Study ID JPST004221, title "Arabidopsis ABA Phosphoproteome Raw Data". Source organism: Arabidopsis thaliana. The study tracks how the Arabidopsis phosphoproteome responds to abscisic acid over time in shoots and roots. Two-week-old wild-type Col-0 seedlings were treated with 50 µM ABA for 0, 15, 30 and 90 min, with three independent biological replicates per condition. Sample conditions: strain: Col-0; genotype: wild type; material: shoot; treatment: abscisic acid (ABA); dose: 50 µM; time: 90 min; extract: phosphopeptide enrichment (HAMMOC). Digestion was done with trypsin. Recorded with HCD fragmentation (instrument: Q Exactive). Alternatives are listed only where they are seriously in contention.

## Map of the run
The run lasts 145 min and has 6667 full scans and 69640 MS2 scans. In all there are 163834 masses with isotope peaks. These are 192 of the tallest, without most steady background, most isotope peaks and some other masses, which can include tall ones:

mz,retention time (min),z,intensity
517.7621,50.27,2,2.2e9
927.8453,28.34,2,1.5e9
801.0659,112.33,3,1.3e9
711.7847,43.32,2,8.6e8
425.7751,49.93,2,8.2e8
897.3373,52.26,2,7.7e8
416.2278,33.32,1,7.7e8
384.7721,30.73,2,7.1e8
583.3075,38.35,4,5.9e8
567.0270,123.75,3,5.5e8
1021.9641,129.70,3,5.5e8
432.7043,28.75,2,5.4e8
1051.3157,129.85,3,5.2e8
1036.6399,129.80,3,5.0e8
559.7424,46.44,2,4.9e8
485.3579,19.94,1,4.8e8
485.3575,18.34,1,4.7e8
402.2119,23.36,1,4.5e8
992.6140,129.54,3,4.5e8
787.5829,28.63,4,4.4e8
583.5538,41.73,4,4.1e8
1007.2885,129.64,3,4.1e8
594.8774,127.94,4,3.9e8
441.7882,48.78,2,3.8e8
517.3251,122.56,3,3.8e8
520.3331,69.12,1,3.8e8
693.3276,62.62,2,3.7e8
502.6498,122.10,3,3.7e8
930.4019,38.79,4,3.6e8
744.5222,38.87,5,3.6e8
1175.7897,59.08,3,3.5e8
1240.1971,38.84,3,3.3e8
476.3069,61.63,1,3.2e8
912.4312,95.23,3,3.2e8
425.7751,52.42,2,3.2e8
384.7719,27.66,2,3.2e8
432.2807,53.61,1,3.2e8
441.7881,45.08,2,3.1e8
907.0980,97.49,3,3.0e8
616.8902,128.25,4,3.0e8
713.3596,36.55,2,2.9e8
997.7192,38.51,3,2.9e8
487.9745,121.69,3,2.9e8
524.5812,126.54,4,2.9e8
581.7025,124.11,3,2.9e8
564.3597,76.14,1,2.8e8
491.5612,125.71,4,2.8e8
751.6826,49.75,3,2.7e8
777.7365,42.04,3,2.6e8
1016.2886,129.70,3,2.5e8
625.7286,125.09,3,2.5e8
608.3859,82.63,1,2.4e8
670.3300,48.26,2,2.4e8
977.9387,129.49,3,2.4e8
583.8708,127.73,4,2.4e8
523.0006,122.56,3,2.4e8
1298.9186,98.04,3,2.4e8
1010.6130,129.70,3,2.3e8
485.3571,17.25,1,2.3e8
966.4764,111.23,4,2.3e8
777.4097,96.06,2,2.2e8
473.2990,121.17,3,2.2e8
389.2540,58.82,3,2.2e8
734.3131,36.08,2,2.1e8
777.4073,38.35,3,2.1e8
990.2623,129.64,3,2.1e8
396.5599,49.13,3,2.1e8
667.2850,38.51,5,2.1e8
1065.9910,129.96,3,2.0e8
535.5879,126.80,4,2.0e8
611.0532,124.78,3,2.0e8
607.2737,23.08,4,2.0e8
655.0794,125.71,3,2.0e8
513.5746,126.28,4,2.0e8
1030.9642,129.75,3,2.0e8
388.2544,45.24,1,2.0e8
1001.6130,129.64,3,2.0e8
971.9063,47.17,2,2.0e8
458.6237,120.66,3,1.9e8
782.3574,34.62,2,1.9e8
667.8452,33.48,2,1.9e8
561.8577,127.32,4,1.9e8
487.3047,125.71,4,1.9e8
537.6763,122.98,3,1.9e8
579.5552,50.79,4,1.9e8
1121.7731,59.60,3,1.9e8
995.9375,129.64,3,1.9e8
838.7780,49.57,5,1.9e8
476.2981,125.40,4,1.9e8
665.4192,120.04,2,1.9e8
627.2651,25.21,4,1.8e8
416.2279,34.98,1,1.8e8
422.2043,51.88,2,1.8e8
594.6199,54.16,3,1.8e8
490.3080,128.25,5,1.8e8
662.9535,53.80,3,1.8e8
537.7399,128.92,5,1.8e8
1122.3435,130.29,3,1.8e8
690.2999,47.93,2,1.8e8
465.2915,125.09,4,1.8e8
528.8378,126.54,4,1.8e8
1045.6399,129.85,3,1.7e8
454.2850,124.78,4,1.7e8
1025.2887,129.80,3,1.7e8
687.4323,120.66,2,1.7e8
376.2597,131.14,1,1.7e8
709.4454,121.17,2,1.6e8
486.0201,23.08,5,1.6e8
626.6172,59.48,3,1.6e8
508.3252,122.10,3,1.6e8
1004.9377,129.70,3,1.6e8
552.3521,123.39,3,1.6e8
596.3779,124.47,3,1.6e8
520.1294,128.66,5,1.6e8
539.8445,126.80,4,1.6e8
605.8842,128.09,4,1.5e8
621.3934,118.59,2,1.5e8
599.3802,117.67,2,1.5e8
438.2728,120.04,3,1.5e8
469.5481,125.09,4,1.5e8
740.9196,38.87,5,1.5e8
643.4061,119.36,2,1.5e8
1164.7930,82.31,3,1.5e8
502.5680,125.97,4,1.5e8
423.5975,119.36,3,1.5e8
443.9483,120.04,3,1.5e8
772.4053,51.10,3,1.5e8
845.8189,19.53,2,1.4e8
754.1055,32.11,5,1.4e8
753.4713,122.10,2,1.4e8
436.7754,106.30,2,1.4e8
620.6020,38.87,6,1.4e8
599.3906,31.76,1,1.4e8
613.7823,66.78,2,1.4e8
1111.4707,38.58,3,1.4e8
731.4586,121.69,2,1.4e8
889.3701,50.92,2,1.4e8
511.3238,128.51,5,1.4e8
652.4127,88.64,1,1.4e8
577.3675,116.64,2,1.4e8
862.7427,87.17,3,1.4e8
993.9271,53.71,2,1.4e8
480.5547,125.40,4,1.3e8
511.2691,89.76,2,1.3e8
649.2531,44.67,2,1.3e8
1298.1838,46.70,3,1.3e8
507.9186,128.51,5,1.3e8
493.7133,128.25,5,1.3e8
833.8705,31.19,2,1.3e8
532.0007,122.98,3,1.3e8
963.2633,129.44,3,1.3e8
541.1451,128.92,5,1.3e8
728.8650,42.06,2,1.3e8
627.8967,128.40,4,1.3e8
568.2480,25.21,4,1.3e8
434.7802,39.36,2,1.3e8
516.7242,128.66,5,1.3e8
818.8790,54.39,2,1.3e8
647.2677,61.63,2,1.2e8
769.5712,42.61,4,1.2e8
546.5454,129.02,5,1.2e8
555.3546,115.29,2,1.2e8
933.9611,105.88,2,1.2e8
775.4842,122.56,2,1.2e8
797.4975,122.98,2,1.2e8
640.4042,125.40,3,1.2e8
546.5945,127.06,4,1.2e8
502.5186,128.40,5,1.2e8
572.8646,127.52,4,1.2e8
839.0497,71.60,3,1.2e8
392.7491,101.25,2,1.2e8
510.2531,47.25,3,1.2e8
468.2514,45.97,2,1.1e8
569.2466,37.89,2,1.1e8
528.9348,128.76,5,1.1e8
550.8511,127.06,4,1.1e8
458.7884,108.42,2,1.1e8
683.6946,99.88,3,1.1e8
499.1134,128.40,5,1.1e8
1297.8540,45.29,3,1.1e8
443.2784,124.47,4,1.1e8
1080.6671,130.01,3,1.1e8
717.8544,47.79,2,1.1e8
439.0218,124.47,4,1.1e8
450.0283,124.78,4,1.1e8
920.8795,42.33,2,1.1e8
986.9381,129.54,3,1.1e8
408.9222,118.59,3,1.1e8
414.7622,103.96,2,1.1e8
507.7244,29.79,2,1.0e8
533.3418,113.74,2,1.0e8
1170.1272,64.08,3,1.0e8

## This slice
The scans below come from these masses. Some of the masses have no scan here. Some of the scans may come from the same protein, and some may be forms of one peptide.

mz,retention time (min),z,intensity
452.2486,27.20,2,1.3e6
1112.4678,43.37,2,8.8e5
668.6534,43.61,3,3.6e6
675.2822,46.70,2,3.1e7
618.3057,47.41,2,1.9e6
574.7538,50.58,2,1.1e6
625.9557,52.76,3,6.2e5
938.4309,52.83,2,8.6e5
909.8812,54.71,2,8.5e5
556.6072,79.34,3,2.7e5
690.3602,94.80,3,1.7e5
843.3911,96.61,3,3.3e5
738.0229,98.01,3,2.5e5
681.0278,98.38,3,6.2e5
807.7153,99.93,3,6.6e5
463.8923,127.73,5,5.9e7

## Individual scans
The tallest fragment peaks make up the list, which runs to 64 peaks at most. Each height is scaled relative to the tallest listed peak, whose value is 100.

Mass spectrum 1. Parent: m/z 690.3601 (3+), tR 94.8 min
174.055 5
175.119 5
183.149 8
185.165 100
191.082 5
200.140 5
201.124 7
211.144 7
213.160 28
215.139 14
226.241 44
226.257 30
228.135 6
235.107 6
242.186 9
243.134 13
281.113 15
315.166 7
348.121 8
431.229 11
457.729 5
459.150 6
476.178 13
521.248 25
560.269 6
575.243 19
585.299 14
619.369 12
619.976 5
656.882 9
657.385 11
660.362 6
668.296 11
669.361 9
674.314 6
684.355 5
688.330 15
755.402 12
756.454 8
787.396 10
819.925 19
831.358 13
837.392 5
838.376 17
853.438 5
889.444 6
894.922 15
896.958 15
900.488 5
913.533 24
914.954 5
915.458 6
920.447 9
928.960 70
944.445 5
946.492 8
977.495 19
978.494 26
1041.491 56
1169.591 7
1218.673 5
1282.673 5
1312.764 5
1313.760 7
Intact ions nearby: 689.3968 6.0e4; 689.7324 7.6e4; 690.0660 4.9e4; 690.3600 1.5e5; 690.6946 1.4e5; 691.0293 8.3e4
Identified fragments: y6 668.296 | y7 +Y 831.358 | y8 +L 944.445 | y9 +P 1041.491 | y9++ 521.248 | y10 +K 1169.591 | y10++ 585.299 | y11 +L 1282.673 | y13++ +QV 755.402 | y14++ +E 819.925 | y15++ +W(diox) 928.960 | y16++ +V 978.494 | b2 +LV 213.160 | b3 +W(diox) 431.229 | b4 +E 560.269 | b5 +Q 688.330 | b6 +V 787.396 | b7 +L 900.488 | y9-CH4SO 977.495 | y11-CH4SO 1218.673 | y15-CH4SO++ 896.958 | y15-NH3++ 920.447 | y16-CH4SO++ 946.492 | a2 185.165 | parent-H2O+++ 684.355 | int. PL-CO 183.149 | int. QV-CO 200.140 | int. PL 211.144 | int. QV 228.135 | int. LK 242.186 | int. W(diox)E 348.121 | int. W(diox)EQ 476.178 | int. VW(diox)EQ 575.243
Ranked matches:
1. LVW(diox)EQVLKPLYGM(ox)TTDK (very likely)
Source protein: Glutathione S-transferase F6 (GSTF6, P42760) (or a close relative)

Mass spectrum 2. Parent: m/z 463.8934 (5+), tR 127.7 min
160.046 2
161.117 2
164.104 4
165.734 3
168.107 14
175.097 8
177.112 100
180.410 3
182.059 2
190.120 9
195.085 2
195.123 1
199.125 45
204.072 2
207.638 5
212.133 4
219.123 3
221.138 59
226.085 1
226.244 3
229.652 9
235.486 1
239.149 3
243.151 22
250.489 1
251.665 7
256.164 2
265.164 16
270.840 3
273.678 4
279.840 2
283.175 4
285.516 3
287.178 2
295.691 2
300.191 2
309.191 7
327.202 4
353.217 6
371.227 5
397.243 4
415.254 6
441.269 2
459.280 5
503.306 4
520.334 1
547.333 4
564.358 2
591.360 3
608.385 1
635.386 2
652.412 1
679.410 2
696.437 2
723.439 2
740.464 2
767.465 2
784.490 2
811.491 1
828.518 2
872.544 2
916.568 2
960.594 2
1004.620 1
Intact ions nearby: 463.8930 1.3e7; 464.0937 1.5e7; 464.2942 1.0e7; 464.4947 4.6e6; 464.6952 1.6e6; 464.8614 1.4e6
Identified fragments: none
Ranked matches: unassigned

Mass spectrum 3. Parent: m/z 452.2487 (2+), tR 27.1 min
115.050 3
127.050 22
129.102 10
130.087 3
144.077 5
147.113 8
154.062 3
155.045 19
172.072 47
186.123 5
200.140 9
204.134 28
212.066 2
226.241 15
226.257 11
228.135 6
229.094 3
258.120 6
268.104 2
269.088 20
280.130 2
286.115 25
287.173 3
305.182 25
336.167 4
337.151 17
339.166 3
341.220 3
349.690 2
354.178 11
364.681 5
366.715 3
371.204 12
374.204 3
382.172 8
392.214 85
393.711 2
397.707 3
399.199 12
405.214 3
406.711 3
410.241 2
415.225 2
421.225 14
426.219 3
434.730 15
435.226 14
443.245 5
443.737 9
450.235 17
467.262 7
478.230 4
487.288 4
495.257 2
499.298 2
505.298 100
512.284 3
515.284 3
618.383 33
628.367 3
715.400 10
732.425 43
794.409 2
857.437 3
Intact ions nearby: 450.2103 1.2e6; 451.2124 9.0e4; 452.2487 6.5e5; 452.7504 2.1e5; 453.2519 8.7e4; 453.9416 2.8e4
Identified fragments: y1 +K 147.113 | y2 +G 204.134 | y3 +T 305.182 | y4 +S 392.214 | y5 +L 505.298 | y6 +L 618.383 | y7 +N 732.425 | y7++ 366.715 | b2 +GN 172.072 | b3 +N 286.115 | b4 +L 399.199 | b5 +L 512.284 | y1-H2O 129.102 | y1-NH3 130.087 | y2-H2O 186.123 | y3-H2O 287.173 | y4-H2O 374.204 | y5-H2O 487.288 | y7-NH3 715.400 | y8-NH3++ 415.225 | b2-H2O 154.062 | b2-NH3 155.045 | b3-H2O 268.104 | b3-NH3 269.088 | b4-NH3 382.172 | b5-NH3 495.257 | a2 144.077 | a3 258.120 | a4 371.204 | parent-H2O++ 443.245 | parent-NH3++ 443.737 | int. NL-CO 200.140 | int. NL 228.135 | int. NN 229.094 | int. NLL 341.220
Ranked matches:
1. GNNLLSTGK (near certain)
Source protein: Glutathione S-transferase F6 (GSTF6, P42760)

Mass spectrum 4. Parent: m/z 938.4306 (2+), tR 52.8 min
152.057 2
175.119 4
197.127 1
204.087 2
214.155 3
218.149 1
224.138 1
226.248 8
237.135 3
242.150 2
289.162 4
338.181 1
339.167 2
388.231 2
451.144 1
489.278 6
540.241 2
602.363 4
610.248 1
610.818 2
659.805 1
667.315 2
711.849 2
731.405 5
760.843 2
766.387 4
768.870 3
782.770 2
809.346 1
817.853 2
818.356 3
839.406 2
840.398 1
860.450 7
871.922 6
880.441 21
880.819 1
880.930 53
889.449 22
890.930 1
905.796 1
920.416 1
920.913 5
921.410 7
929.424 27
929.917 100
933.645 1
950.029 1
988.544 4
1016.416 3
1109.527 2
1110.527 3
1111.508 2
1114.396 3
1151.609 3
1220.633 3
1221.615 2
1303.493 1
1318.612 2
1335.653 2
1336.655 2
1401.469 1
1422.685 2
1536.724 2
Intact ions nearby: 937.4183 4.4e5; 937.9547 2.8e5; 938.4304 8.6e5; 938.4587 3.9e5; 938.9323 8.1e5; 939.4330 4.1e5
Identified fragments: y1 +R 175.119 | y2 +N 289.162 | y3 +V 388.231 | y4 +T 489.278 | y5 +L 602.363 | y6 +E 731.405 | y7 +E 860.450 | y8 +K 988.544 | y9 +Y 1151.609 | y10 +S(ph) 1318.612 | y10++ 659.805 | y12++ +SD 760.843 | y13++ +N 817.853 | b2 +QL 242.150 | b8 1016.416 | y10-H3PO4 1220.633 | y10-H3PO4++ 610.818 | y11-H3PO4 1335.653 | y12-H3PO4 1422.685 | y12-H3PO4++ 711.849 | y13-H3PO4 1536.724 | y13-H3PO4++ 768.870 | y13-NH3++ 809.346 | b2-H2O 224.138 | b3-H2O 338.181 | b3-NH3 339.167 | b5-H2O 540.241 | a2 214.155 | parent-H3PO4++ 889.449 | parent-H2O++ 929.424 | parent-NH3++ 929.917 | y13++ iso1 818.356 | y11-H3PO4 iso1 1336.655
Ranked matches:
1. QLNSDS(ph)YKEELTVNR (near certain)
Source protein: Ras-related protein RABA5c (RABA5C, P28187)

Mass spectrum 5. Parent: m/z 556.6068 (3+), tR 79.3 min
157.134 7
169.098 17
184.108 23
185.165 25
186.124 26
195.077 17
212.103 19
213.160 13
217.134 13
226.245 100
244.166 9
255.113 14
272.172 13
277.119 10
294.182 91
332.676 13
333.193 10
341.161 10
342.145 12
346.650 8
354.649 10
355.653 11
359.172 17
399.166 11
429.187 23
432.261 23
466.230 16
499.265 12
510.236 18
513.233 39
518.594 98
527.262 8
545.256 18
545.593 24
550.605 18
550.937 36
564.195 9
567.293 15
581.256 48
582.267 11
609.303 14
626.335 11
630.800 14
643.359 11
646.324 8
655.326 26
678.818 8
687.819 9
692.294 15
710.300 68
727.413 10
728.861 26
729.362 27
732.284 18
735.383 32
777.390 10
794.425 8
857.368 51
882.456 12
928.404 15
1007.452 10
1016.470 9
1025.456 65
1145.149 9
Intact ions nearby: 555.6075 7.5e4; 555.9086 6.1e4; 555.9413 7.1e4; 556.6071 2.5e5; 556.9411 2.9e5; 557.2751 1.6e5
Identified fragments: y2 +FK 294.182 | y4 +GD 466.230 | y5 +D 581.256 | y6 +E 710.300 | y6++ 355.653 | y7 +F 857.368 | y7++ 429.187 | y8 +A 928.404 | y9 +P 1025.456 | y9++ 513.233 | y12++ +GKV 655.326 | y13++ +F 728.861 | y14++ +P 777.390 | y14+++ 518.594 | b2 +NP 212.103 | b3 +F 359.172 | b6 +GKV 643.359 | b13++ 687.819 | y6-H2O 692.294 | y6-H2O++ 346.650 | y9-H2O 1007.452 | y12-H2O++ 646.324 | b2-NH3 195.077 | b3-H2O 341.161 | b3-NH3 342.145 | b4-NH3 399.166 | b5-NH3 527.262 | b6-NH3 626.335 | b8-NH3 794.425 | b13-H2O++ 678.818 | a2 184.108 | parent-H2O+++ 550.605 | parent-NH3+++ 550.937 | int. PA 169.098 | int. GK 186.124 | int. FE 277.119 | int. FGK 333.193 | int. FGKV 432.261 | y13++ iso1 729.362
Ranked matches:
1. NPFGKVPAFEDGDFK (near certain)
Source protein: Glutathione S-transferase F6 (GSTF6, P42760) (or a close relative)

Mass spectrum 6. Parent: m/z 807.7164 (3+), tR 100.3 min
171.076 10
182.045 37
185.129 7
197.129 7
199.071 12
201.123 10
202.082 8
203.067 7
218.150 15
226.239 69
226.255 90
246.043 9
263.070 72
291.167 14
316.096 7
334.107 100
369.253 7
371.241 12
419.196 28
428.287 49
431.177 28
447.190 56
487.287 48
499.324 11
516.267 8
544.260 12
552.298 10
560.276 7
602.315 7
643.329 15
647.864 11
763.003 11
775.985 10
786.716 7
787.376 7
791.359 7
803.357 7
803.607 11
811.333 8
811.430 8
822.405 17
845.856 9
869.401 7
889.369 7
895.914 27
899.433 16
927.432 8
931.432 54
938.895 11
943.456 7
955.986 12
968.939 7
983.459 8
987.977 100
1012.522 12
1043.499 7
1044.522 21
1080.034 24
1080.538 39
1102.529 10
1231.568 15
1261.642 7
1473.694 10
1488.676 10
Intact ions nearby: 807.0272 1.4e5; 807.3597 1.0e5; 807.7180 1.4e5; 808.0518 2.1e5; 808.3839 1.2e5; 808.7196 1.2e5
Identified fragments: y3 +GSK 291.167 | y5 +PV 487.287 | y6 +D 602.315 | y10 1102.529 | y11 +E 1231.568 | y13 +EI 1473.694 | y15++ +GI 822.405 | y16++ +M(ox) 895.914 | y17++ +A 931.432 | y18++ +I 987.977 | y19++ +I 1044.522 | y20++ +A 1080.034 | b2 +DM(ox) 263.070 | b3 +A 334.107 | b4 +I 447.190 | b5 +I 560.276 | y17-CH4SO++ 899.433 | y19-CH4SO++ 1012.522 | b2-CH4SO 199.071 | b3-H2O 316.096 | a4 419.196 | int. AI 185.129 | int. PV 197.129 | int. AIIA 369.253 | y20++ iso1 1080.538
Ranked matches:
1. DM(ox)AIIAM(ox)GIEIESHEFDPVGSK (near certain)
Source protein: Glutathione S-transferase F6 (GSTF6, P42760)

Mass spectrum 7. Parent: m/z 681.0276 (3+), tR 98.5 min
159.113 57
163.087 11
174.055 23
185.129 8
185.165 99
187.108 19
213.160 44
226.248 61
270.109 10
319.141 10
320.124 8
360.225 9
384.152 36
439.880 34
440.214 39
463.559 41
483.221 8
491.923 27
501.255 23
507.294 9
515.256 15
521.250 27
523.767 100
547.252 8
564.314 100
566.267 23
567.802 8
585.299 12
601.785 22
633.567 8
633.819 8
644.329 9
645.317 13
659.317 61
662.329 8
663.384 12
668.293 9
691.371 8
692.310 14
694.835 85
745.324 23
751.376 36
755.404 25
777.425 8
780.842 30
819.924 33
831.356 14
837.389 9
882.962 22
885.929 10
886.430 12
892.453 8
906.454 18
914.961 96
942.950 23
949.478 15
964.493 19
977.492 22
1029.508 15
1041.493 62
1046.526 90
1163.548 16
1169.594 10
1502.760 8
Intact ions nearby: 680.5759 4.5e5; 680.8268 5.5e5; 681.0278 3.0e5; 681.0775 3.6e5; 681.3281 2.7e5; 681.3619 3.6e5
Against scan 1, this peptide measures about 28.00 Da lighter. The peaks in common include that scan's y6, y7, y9, y9++, y10, y10++, y13++ and y14++. Shifted by that mass, divided by the ion's charge: scan 1's y15++ to 914.961, y16++ to 964.493.
Identified fragments: y6 668.293 | y7 +Y 831.356 | y9 +PL 1041.493 | y9++ 521.250 | y10 +K 1169.594 | y10++ 585.299 | y12++ +VL 691.371 | y13++ +Q 755.404 | y14++ +E 819.924 | y15++ +W(kyn) 914.961 | y16++ +V 964.493 | b2 +LV 213.160 | y9-CH4SO 977.492 | y15-CH4SO++ 882.962 | y15-NH3++ 906.454 | a2 185.165 | int. VW(kyn)EQ 547.252
Ranked matches:
1. LVW(kyn)EQVLKPLYGM(ox)TTDK (very likely)
Source protein: Glutathione S-transferase F6 (GSTF6, P42760) (or a close relative)

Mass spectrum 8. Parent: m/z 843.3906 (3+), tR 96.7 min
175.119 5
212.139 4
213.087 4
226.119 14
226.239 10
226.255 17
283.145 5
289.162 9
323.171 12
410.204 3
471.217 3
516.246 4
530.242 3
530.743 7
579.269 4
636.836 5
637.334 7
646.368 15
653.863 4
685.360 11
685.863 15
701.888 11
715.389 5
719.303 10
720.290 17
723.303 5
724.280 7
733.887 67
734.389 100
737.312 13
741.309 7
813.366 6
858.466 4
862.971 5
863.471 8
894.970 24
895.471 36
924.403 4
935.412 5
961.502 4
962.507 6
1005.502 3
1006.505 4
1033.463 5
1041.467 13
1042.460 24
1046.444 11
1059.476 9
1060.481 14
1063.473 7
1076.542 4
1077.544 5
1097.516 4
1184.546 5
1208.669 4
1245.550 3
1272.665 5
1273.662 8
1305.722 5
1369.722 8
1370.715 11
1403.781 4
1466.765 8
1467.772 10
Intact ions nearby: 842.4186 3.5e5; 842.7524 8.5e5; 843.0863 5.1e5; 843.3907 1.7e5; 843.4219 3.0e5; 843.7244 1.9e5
Identified fragments: y1 +R 175.119 | y2 +N 289.162 | y5 +PFI 646.368 | y6 +S(ph) 813.366 | y7++ +Q 471.217 | y9 +GV 1097.516 | y10 +S 1184.546 | b9 1033.463 | b11 +PD 1245.550 | y6-H3PO4 715.389 | y7-NH3 924.403 | a2 283.145
Ranked matches:
1. FYPQPSPDTPDVSGVQS(ph)PFINR (very likely)
Source protein: Protein HEAT INTOLERANT 4 (HIT4, A2RVJ8)

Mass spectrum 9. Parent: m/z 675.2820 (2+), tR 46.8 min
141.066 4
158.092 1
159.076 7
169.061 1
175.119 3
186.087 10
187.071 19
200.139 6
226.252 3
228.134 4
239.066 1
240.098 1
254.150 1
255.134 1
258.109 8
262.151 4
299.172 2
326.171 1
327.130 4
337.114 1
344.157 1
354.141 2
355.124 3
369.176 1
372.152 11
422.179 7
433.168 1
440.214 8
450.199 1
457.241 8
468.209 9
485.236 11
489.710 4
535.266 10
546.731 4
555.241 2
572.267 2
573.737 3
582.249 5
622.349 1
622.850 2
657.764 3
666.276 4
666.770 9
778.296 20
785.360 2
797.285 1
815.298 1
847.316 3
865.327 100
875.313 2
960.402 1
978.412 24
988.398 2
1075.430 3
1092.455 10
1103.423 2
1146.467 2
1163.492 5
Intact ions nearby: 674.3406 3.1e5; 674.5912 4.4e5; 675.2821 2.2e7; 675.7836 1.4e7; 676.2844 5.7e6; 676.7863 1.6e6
Identified fragments: y1 +R 175.119 | y2 +S 262.151 | y3 +C(cam) 422.179 | y4 +I 535.266 | y5 +Y(ph) 778.296 | y6 +S 865.327 | y6++ 433.168 | y7 +I 978.412 | y7++ 489.710 | y8 +N 1092.455 | y8++ 546.731 | y9 +A 1163.492 | y9++ 582.249 | b2 +GE 187.071 | b3 +A 258.109 | b4 +N 372.152 | b5 +I 485.236 | b6 +S 572.267 | b7 +Y(ph) 815.298 | y1-NH3 158.092 | y6-H2O 847.316 | y7-H2O 960.402 | y8-NH3 1075.430 | y9-NH3 1146.467 | y9-NH3++ 573.737 | b2-H2O 169.061 | b3-H2O 240.098 | b4-H2O 354.141 | b4-NH3 355.124 | b5-NH3 468.209 | b6-NH3 555.241 | b7-H2O 797.285 | a2 159.076 | a4 344.157 | a5 457.241 | parent-H2O++ 666.276 | parent-NH3++ 666.770 | int. AN 186.087 | int. NI-CO 200.139 | int. NI 228.134 | int. ANI 299.172
Ranked matches:
1. GEANISY(ph)IC(cam)SR (near certain)
Source protein: Shaggy-related protein kinase zeta (ASK6, Q39010) (or a close relative)

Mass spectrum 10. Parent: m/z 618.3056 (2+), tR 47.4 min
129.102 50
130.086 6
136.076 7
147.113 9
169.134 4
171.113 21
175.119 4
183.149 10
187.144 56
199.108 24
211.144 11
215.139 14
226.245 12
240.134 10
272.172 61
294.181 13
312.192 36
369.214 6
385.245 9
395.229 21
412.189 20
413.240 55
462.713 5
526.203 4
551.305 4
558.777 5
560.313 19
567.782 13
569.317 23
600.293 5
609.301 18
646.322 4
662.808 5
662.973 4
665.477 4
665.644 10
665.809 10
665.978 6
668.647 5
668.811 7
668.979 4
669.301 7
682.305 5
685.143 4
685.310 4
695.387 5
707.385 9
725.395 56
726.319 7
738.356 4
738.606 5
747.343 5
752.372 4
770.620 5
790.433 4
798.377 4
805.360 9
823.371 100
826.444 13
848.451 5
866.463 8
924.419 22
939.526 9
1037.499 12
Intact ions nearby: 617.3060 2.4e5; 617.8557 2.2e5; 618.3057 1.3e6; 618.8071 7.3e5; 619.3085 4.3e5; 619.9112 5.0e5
Identified fragments: y1 +R 175.119 | y2 +P 272.172 | y4 +SS(ph) 526.203 | y6 +TV 726.319 | y7 +P 823.371 | y7++ 412.189 | y8 +T 924.419 | y8++ 462.713 | y9 +L 1037.499 | y10++ +P 567.782 | b2 +TP 199.108 | b3 +L 312.192 | b4 +T 413.240 | y7-H3PO4 725.395 | y7-H2O 805.360 | y8-H3PO4 826.444 | y9-H3PO4 939.526 | y10-H2O++ 558.777 | b3-H2O 294.181 | b4-H2O 395.229 | b9-H3PO4 866.463 | a2 171.113 | a4 385.245 | parent-H3PO4++ 569.317 | parent-H2O++ 609.301 | int. PL-CO 183.149 | int. LT-CO 187.144 | int. PL 211.144 | int. LT 215.139
Ranked matches:
1. TPLTPTVSS(ph)PR (very likely)
2. TPLTPTVS(ph)SPR (long shot)
The fragments leave the site open.
Source protein: hypothetical protein (At2g15760, A0A654ET63)

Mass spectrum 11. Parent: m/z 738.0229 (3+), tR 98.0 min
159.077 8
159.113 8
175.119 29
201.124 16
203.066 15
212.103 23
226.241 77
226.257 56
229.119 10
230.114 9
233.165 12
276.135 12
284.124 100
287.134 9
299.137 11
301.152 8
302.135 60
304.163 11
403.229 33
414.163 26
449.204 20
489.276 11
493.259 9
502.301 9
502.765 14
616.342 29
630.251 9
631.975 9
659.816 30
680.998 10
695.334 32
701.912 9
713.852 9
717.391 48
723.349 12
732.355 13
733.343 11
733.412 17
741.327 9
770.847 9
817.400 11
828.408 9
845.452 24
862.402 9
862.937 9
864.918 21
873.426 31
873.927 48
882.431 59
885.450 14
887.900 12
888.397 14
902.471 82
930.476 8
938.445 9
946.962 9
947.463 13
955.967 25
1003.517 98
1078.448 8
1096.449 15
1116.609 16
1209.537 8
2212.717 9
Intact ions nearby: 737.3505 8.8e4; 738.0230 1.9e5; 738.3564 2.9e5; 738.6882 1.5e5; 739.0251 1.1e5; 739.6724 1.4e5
Identified fragments: y1 +R 175.119 | y2 +E 304.163 | y3 +V 403.229 | y4 +V 502.301 | y5 +N 616.342 | y6 +T 717.391 | y7 +Q 845.452 | y8 +G 902.471 | y9 +T 1003.517 | y10 +L 1116.609 | y16++ 882.431 | y17++ +F 955.967 | b2 +DS 203.066 | b3 +V 302.135 | b4 +F 449.204 | b10 1096.449 | b11 +L 1209.537 | y2-NH3 287.134 | y8-NH3 885.450 | y9-H2O++ 493.259 | y16-H2O++ 873.426 | y16-NH3++ 873.927 | y17-H2O++ 946.962 | y17-NH3++ 947.463 | b3-H2O 284.124 | b10-H2O 1078.448 | parent-NH3+++ 732.355 | int. TG 159.077 | int. VE-CO 201.124 | int. PN 212.103 | int. VE 229.119 | int. QT 230.114 | int. PNS 299.137 | int. PNSD 414.163
Ranked matches:
1. DSVFPNSDSFLTGQTNVVER (near certain)
Source protein: Glycerophosphodiester phosphodiesterase GDPDL1 (GDPDL1, Q7Y208)

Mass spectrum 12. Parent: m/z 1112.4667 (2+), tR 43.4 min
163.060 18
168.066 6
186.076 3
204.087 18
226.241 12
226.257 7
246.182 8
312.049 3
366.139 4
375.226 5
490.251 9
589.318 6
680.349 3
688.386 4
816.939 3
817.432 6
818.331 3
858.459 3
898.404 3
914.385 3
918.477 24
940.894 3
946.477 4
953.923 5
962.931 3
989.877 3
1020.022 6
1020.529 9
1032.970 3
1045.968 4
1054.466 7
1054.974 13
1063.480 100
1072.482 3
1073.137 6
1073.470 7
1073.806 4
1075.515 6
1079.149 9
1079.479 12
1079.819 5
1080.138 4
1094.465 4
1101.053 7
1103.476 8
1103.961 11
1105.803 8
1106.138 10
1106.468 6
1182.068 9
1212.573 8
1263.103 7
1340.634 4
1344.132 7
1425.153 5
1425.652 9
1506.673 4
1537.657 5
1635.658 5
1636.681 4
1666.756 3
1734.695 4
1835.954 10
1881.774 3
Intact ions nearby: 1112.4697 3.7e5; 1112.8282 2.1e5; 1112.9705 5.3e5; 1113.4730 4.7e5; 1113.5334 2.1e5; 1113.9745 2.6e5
Identified fragments: y2 +VK 246.182 | y3 +E 375.226 | y4 +D 490.251 | y5 +V 589.318 | y6 +V 688.386 | y7 +E 817.432 | y8 +E 946.477 | y9 +E 1075.515 | y10 +H 1212.573 | y11 +Q 1340.634 | b14 1734.695 | b16++ +DE 989.877 | y14-H3PO4 1666.756 | y15-H3PO4++ 898.404 | b8-H3PO4 914.385 | b13-H3PO4 1537.657 | b16-H3PO4++ 940.894 | parent-H3PO4++ 1063.480 | parent-H2O++ 1103.476 | parent-NH3++ 1103.961
Ranked matches:
1. TTQEES(ph)QQHEEEVVDEVK (very likely)
2. T(ph)TQEESQQHEEEVVDEVK (long shot)
The fragments leave the site open.
Source protein: Protein HEAT INTOLERANT 4 (HIT4, A2RVJ8)

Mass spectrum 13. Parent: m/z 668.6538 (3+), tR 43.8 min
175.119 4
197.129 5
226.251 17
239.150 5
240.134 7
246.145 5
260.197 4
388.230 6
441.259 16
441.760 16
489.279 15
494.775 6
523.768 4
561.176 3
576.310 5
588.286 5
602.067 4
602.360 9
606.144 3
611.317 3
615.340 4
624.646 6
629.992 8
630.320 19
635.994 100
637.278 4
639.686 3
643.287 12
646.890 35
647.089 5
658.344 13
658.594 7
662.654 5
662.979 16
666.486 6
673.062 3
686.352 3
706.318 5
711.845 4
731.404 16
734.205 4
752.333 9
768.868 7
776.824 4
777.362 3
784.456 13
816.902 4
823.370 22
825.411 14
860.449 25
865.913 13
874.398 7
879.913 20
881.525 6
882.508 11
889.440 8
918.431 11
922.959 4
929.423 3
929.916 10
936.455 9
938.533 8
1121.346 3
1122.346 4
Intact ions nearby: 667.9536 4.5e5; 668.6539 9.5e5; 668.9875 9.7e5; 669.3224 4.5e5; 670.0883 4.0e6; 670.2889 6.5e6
Compared with scan 4, this peptide measures about 128.09 Da heavier. The peaks in common include scan 4's y1, y3, y4, y5, y6 and y7.
Identified fragments: y1 +R 175.119 | y3 +VN 388.230 | y4 +T 489.279 | y5 +L 602.360 | y6 +E 731.404 | y7 +E 860.449 | y8++ +K 494.775 | y9++ +Y 576.310 | y14++ 874.398 | b6 686.352 | b10++ 637.278 | y12-H3PO4++ 711.845 | y13-H3PO4++ 768.868 | y14-H3PO4++ 825.411 | y15-H3PO4++ 889.440 | y15-H2O++ 929.423 | y15-NH3++ 929.916 | b2-H2O 239.150 | b2-NH3 240.134 | b8-H3PO4 918.431 | b9-H3PO4++ 523.768 | b10-H3PO4++ 588.286 | parent-H3PO4+++ 635.994 | parent-H2O+++ 662.654 | parent-NH3+++ 662.979
Ranked matches:
1. KQLNSDS(ph)YKEELTVNR (likely)
2. KQLNS(ph)DSYKEELTVNR (long shot)
The fragments leave the site open.
Source protein: Ras-related protein RABA5c (RABA5C, P28187)

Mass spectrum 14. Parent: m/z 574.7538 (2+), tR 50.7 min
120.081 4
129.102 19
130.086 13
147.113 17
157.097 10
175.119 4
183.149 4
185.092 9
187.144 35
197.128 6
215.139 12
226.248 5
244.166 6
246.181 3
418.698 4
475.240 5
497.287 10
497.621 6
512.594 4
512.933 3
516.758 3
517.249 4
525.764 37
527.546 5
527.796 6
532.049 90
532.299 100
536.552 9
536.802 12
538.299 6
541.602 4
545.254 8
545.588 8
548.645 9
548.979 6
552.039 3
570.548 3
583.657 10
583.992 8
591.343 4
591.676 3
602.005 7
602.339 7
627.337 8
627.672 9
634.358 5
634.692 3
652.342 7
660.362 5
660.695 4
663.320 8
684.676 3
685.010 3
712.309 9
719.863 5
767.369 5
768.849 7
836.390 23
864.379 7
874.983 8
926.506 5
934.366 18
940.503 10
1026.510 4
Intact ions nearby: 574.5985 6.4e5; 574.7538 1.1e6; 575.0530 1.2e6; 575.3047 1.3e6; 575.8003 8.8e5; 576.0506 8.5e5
Identified fragments: y1 +R 175.119 | y4 +SYL 538.299 | y5 +N 652.342 | y6 +D 767.369 | y7 +S(ph) 934.366 | b2 +TL 215.139 | y7-H3PO4 836.390 | y7-H3PO4++ 418.698 | y8-H3PO4++ 475.240 | b2-H2O 197.128 | a2 187.144 | parent-H3PO4++ 525.764
Ranked matches:
1. TLS(ph)DNSYLR (near certain)
Source protein: DUF676 domain-containing protein (At1g58350, A0A654EL18)

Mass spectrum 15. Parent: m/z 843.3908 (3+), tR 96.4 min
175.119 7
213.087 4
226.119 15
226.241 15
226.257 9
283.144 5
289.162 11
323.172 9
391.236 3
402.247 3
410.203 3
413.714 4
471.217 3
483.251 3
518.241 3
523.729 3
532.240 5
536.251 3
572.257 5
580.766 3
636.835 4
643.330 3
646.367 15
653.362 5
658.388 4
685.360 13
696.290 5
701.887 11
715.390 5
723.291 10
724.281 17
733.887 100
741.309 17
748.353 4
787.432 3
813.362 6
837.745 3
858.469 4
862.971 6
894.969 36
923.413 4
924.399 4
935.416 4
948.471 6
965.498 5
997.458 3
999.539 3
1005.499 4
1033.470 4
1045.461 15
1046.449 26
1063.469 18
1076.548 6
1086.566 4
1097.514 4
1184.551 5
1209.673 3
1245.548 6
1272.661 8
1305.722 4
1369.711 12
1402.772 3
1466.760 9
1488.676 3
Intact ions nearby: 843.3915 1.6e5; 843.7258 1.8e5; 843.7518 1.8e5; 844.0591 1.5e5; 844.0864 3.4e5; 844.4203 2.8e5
The same precursor as scan 8 and at about the same time. Recurring here: scan 8's b11, y1, y2, y5, y6, y7++, y9 and y10.
Identified fragments: y1 +R 175.119 | y2 +N 289.162 | y3 +I 402.247 | y5 +PF 646.367 | y6 +S(ph) 813.362 | y7++ +Q 471.217 | y9 +GV 1097.514 | y10 +S 1184.551 | y13++ +PDV 748.353 | b4 536.251 | b9 1033.470 | b11 +PD 1245.548 | b14 +VSG 1488.676 | y6-H3PO4 715.390 | y7-H2O 923.413 | y7-NH3 924.399 | y9-H3PO4 999.539 | y10-H3PO4 1086.566 | b4-H2O 518.241 | a2 283.144
Ranked matches:
1. FYPQPSPDTPDVSGVQS(ph)PFINR (near certain)
Source protein: Protein HEAT INTOLERANT 4 (HIT4, A2RVJ8)

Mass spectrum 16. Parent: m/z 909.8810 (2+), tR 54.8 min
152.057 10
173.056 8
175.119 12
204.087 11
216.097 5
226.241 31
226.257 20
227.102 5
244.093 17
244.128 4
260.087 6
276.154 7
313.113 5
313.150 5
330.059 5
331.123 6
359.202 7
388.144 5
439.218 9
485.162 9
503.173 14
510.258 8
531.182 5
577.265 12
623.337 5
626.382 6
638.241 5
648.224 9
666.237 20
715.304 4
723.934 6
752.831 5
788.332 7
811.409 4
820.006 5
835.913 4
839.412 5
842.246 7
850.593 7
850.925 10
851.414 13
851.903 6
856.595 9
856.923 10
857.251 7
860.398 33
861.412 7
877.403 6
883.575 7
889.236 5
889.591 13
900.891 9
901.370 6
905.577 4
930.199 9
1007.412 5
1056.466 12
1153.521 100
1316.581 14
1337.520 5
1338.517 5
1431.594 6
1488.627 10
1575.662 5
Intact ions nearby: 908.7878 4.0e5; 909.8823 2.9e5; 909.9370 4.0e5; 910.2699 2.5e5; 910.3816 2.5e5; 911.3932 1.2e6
Identified fragments: y2 +EK 276.154 | y3 +Y 439.218 | y4 +A 510.258 | y5 +L 623.337 | y7 +TD 839.412 | y9 +GC(cam) 1056.466 | y10 +P 1153.521 | y10++ 577.265 | y11 +Y 1316.581 | y12 +D 1431.594 | y13 +G 1488.627 | y14 +S 1575.662 | y14++ 788.332 | b2 +DG 173.056 | b3 +A 244.093 | b4 +S 331.123 | b5 +G 388.144 | b6 +D 503.173 | b7 +Y 666.237 | b4-H2O 313.113 | b6-H2O 485.162 | b7-H2O 648.224 | a3 216.097 | a7 638.241 | parent-NH3++ 901.370 | int. SGD 260.087 | int. PGC(cam)TD 531.182
Ranked matches:
1. DGASGDYPGC(cam)TDLAYEK (near certain)
Source protein: Glycerophosphodiester phosphodiesterase GDPDL1 (GDPDL1, Q7Y208)

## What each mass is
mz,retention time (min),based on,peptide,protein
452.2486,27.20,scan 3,GNNLLSTGK,GSTF6
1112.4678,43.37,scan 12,TTQEES(ph)QQHEEEVVDEVK (site uncertain),HIT4
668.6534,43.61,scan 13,KQLNSDS(ph)YKEELTVNR (site uncertain),RABA5C
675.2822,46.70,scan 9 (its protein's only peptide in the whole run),GEANISY(ph)IC(cam)SR,ASK6 (or a close relative) (rests on one peptide)
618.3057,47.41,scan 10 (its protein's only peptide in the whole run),TPLTPTVSS(ph)PR (site uncertain),hypothetical protein (A0A654ET63) (rests on one peptide)
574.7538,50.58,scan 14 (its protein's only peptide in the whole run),TLS(ph)DNSYLR,DUF676 domain-containing protein (A0A654EL18) (rests on one peptide)
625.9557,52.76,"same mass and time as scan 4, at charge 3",QLNSDS(ph)YKEELTVNR,RABA5C
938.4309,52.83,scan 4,QLNSDS(ph)YKEELTVNR,RABA5C
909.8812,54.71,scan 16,DGASGDYPGC(cam)TDLAYEK,GDPDL1
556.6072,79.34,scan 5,NPFGKVPAFEDGDFK,GSTF6 (or a close relative)
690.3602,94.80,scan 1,LVW(diox)EQVLKPLYGM(ox)TTDK,GSTF6 (or a close relative)
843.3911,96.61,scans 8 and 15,FYPQPSPDTPDVSGVQS(ph)PFINR,HIT4
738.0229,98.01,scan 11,DSVFPNSDSFLTGQTNVVER,GDPDL1
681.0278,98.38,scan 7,LVW(kyn)EQVLKPLYGM(ox)TTDK,GSTF6 (or a close relative)
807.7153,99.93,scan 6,DM(ox)AIIAM(ox)GIEIESHEFDPVGSK,GSTF6
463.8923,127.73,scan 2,unknown,-

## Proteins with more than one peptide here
- Scans 1, 3, 5, 6 and 7: 4 peptides of Glutathione S-transferase F6 (GSTF6, P42760). These scans cover residues 50-64 and 83-130 of its 208 residues. 2 of the peptides could also come from a close relative.
- Scans 4 and 13: 2 peptides of Ras-related protein RABA5c (RABA5C, P28187). These scans cover residues 180-195 of its 214 residues.
- Scans 8, 12 and 15: 2 peptides of Protein HEAT INTOLERANT 4 (HIT4, A2RVJ8). These scans cover residues 34-51 and 404-425 of its 434 residues.
- Scans 11 and 16: 2 peptides of Glycerophosphodiester phosphodiesterase GDPDL1 (GDPDL1, Q7Y208). These scans cover residues 372-388 and 593-612 of its 763 residues.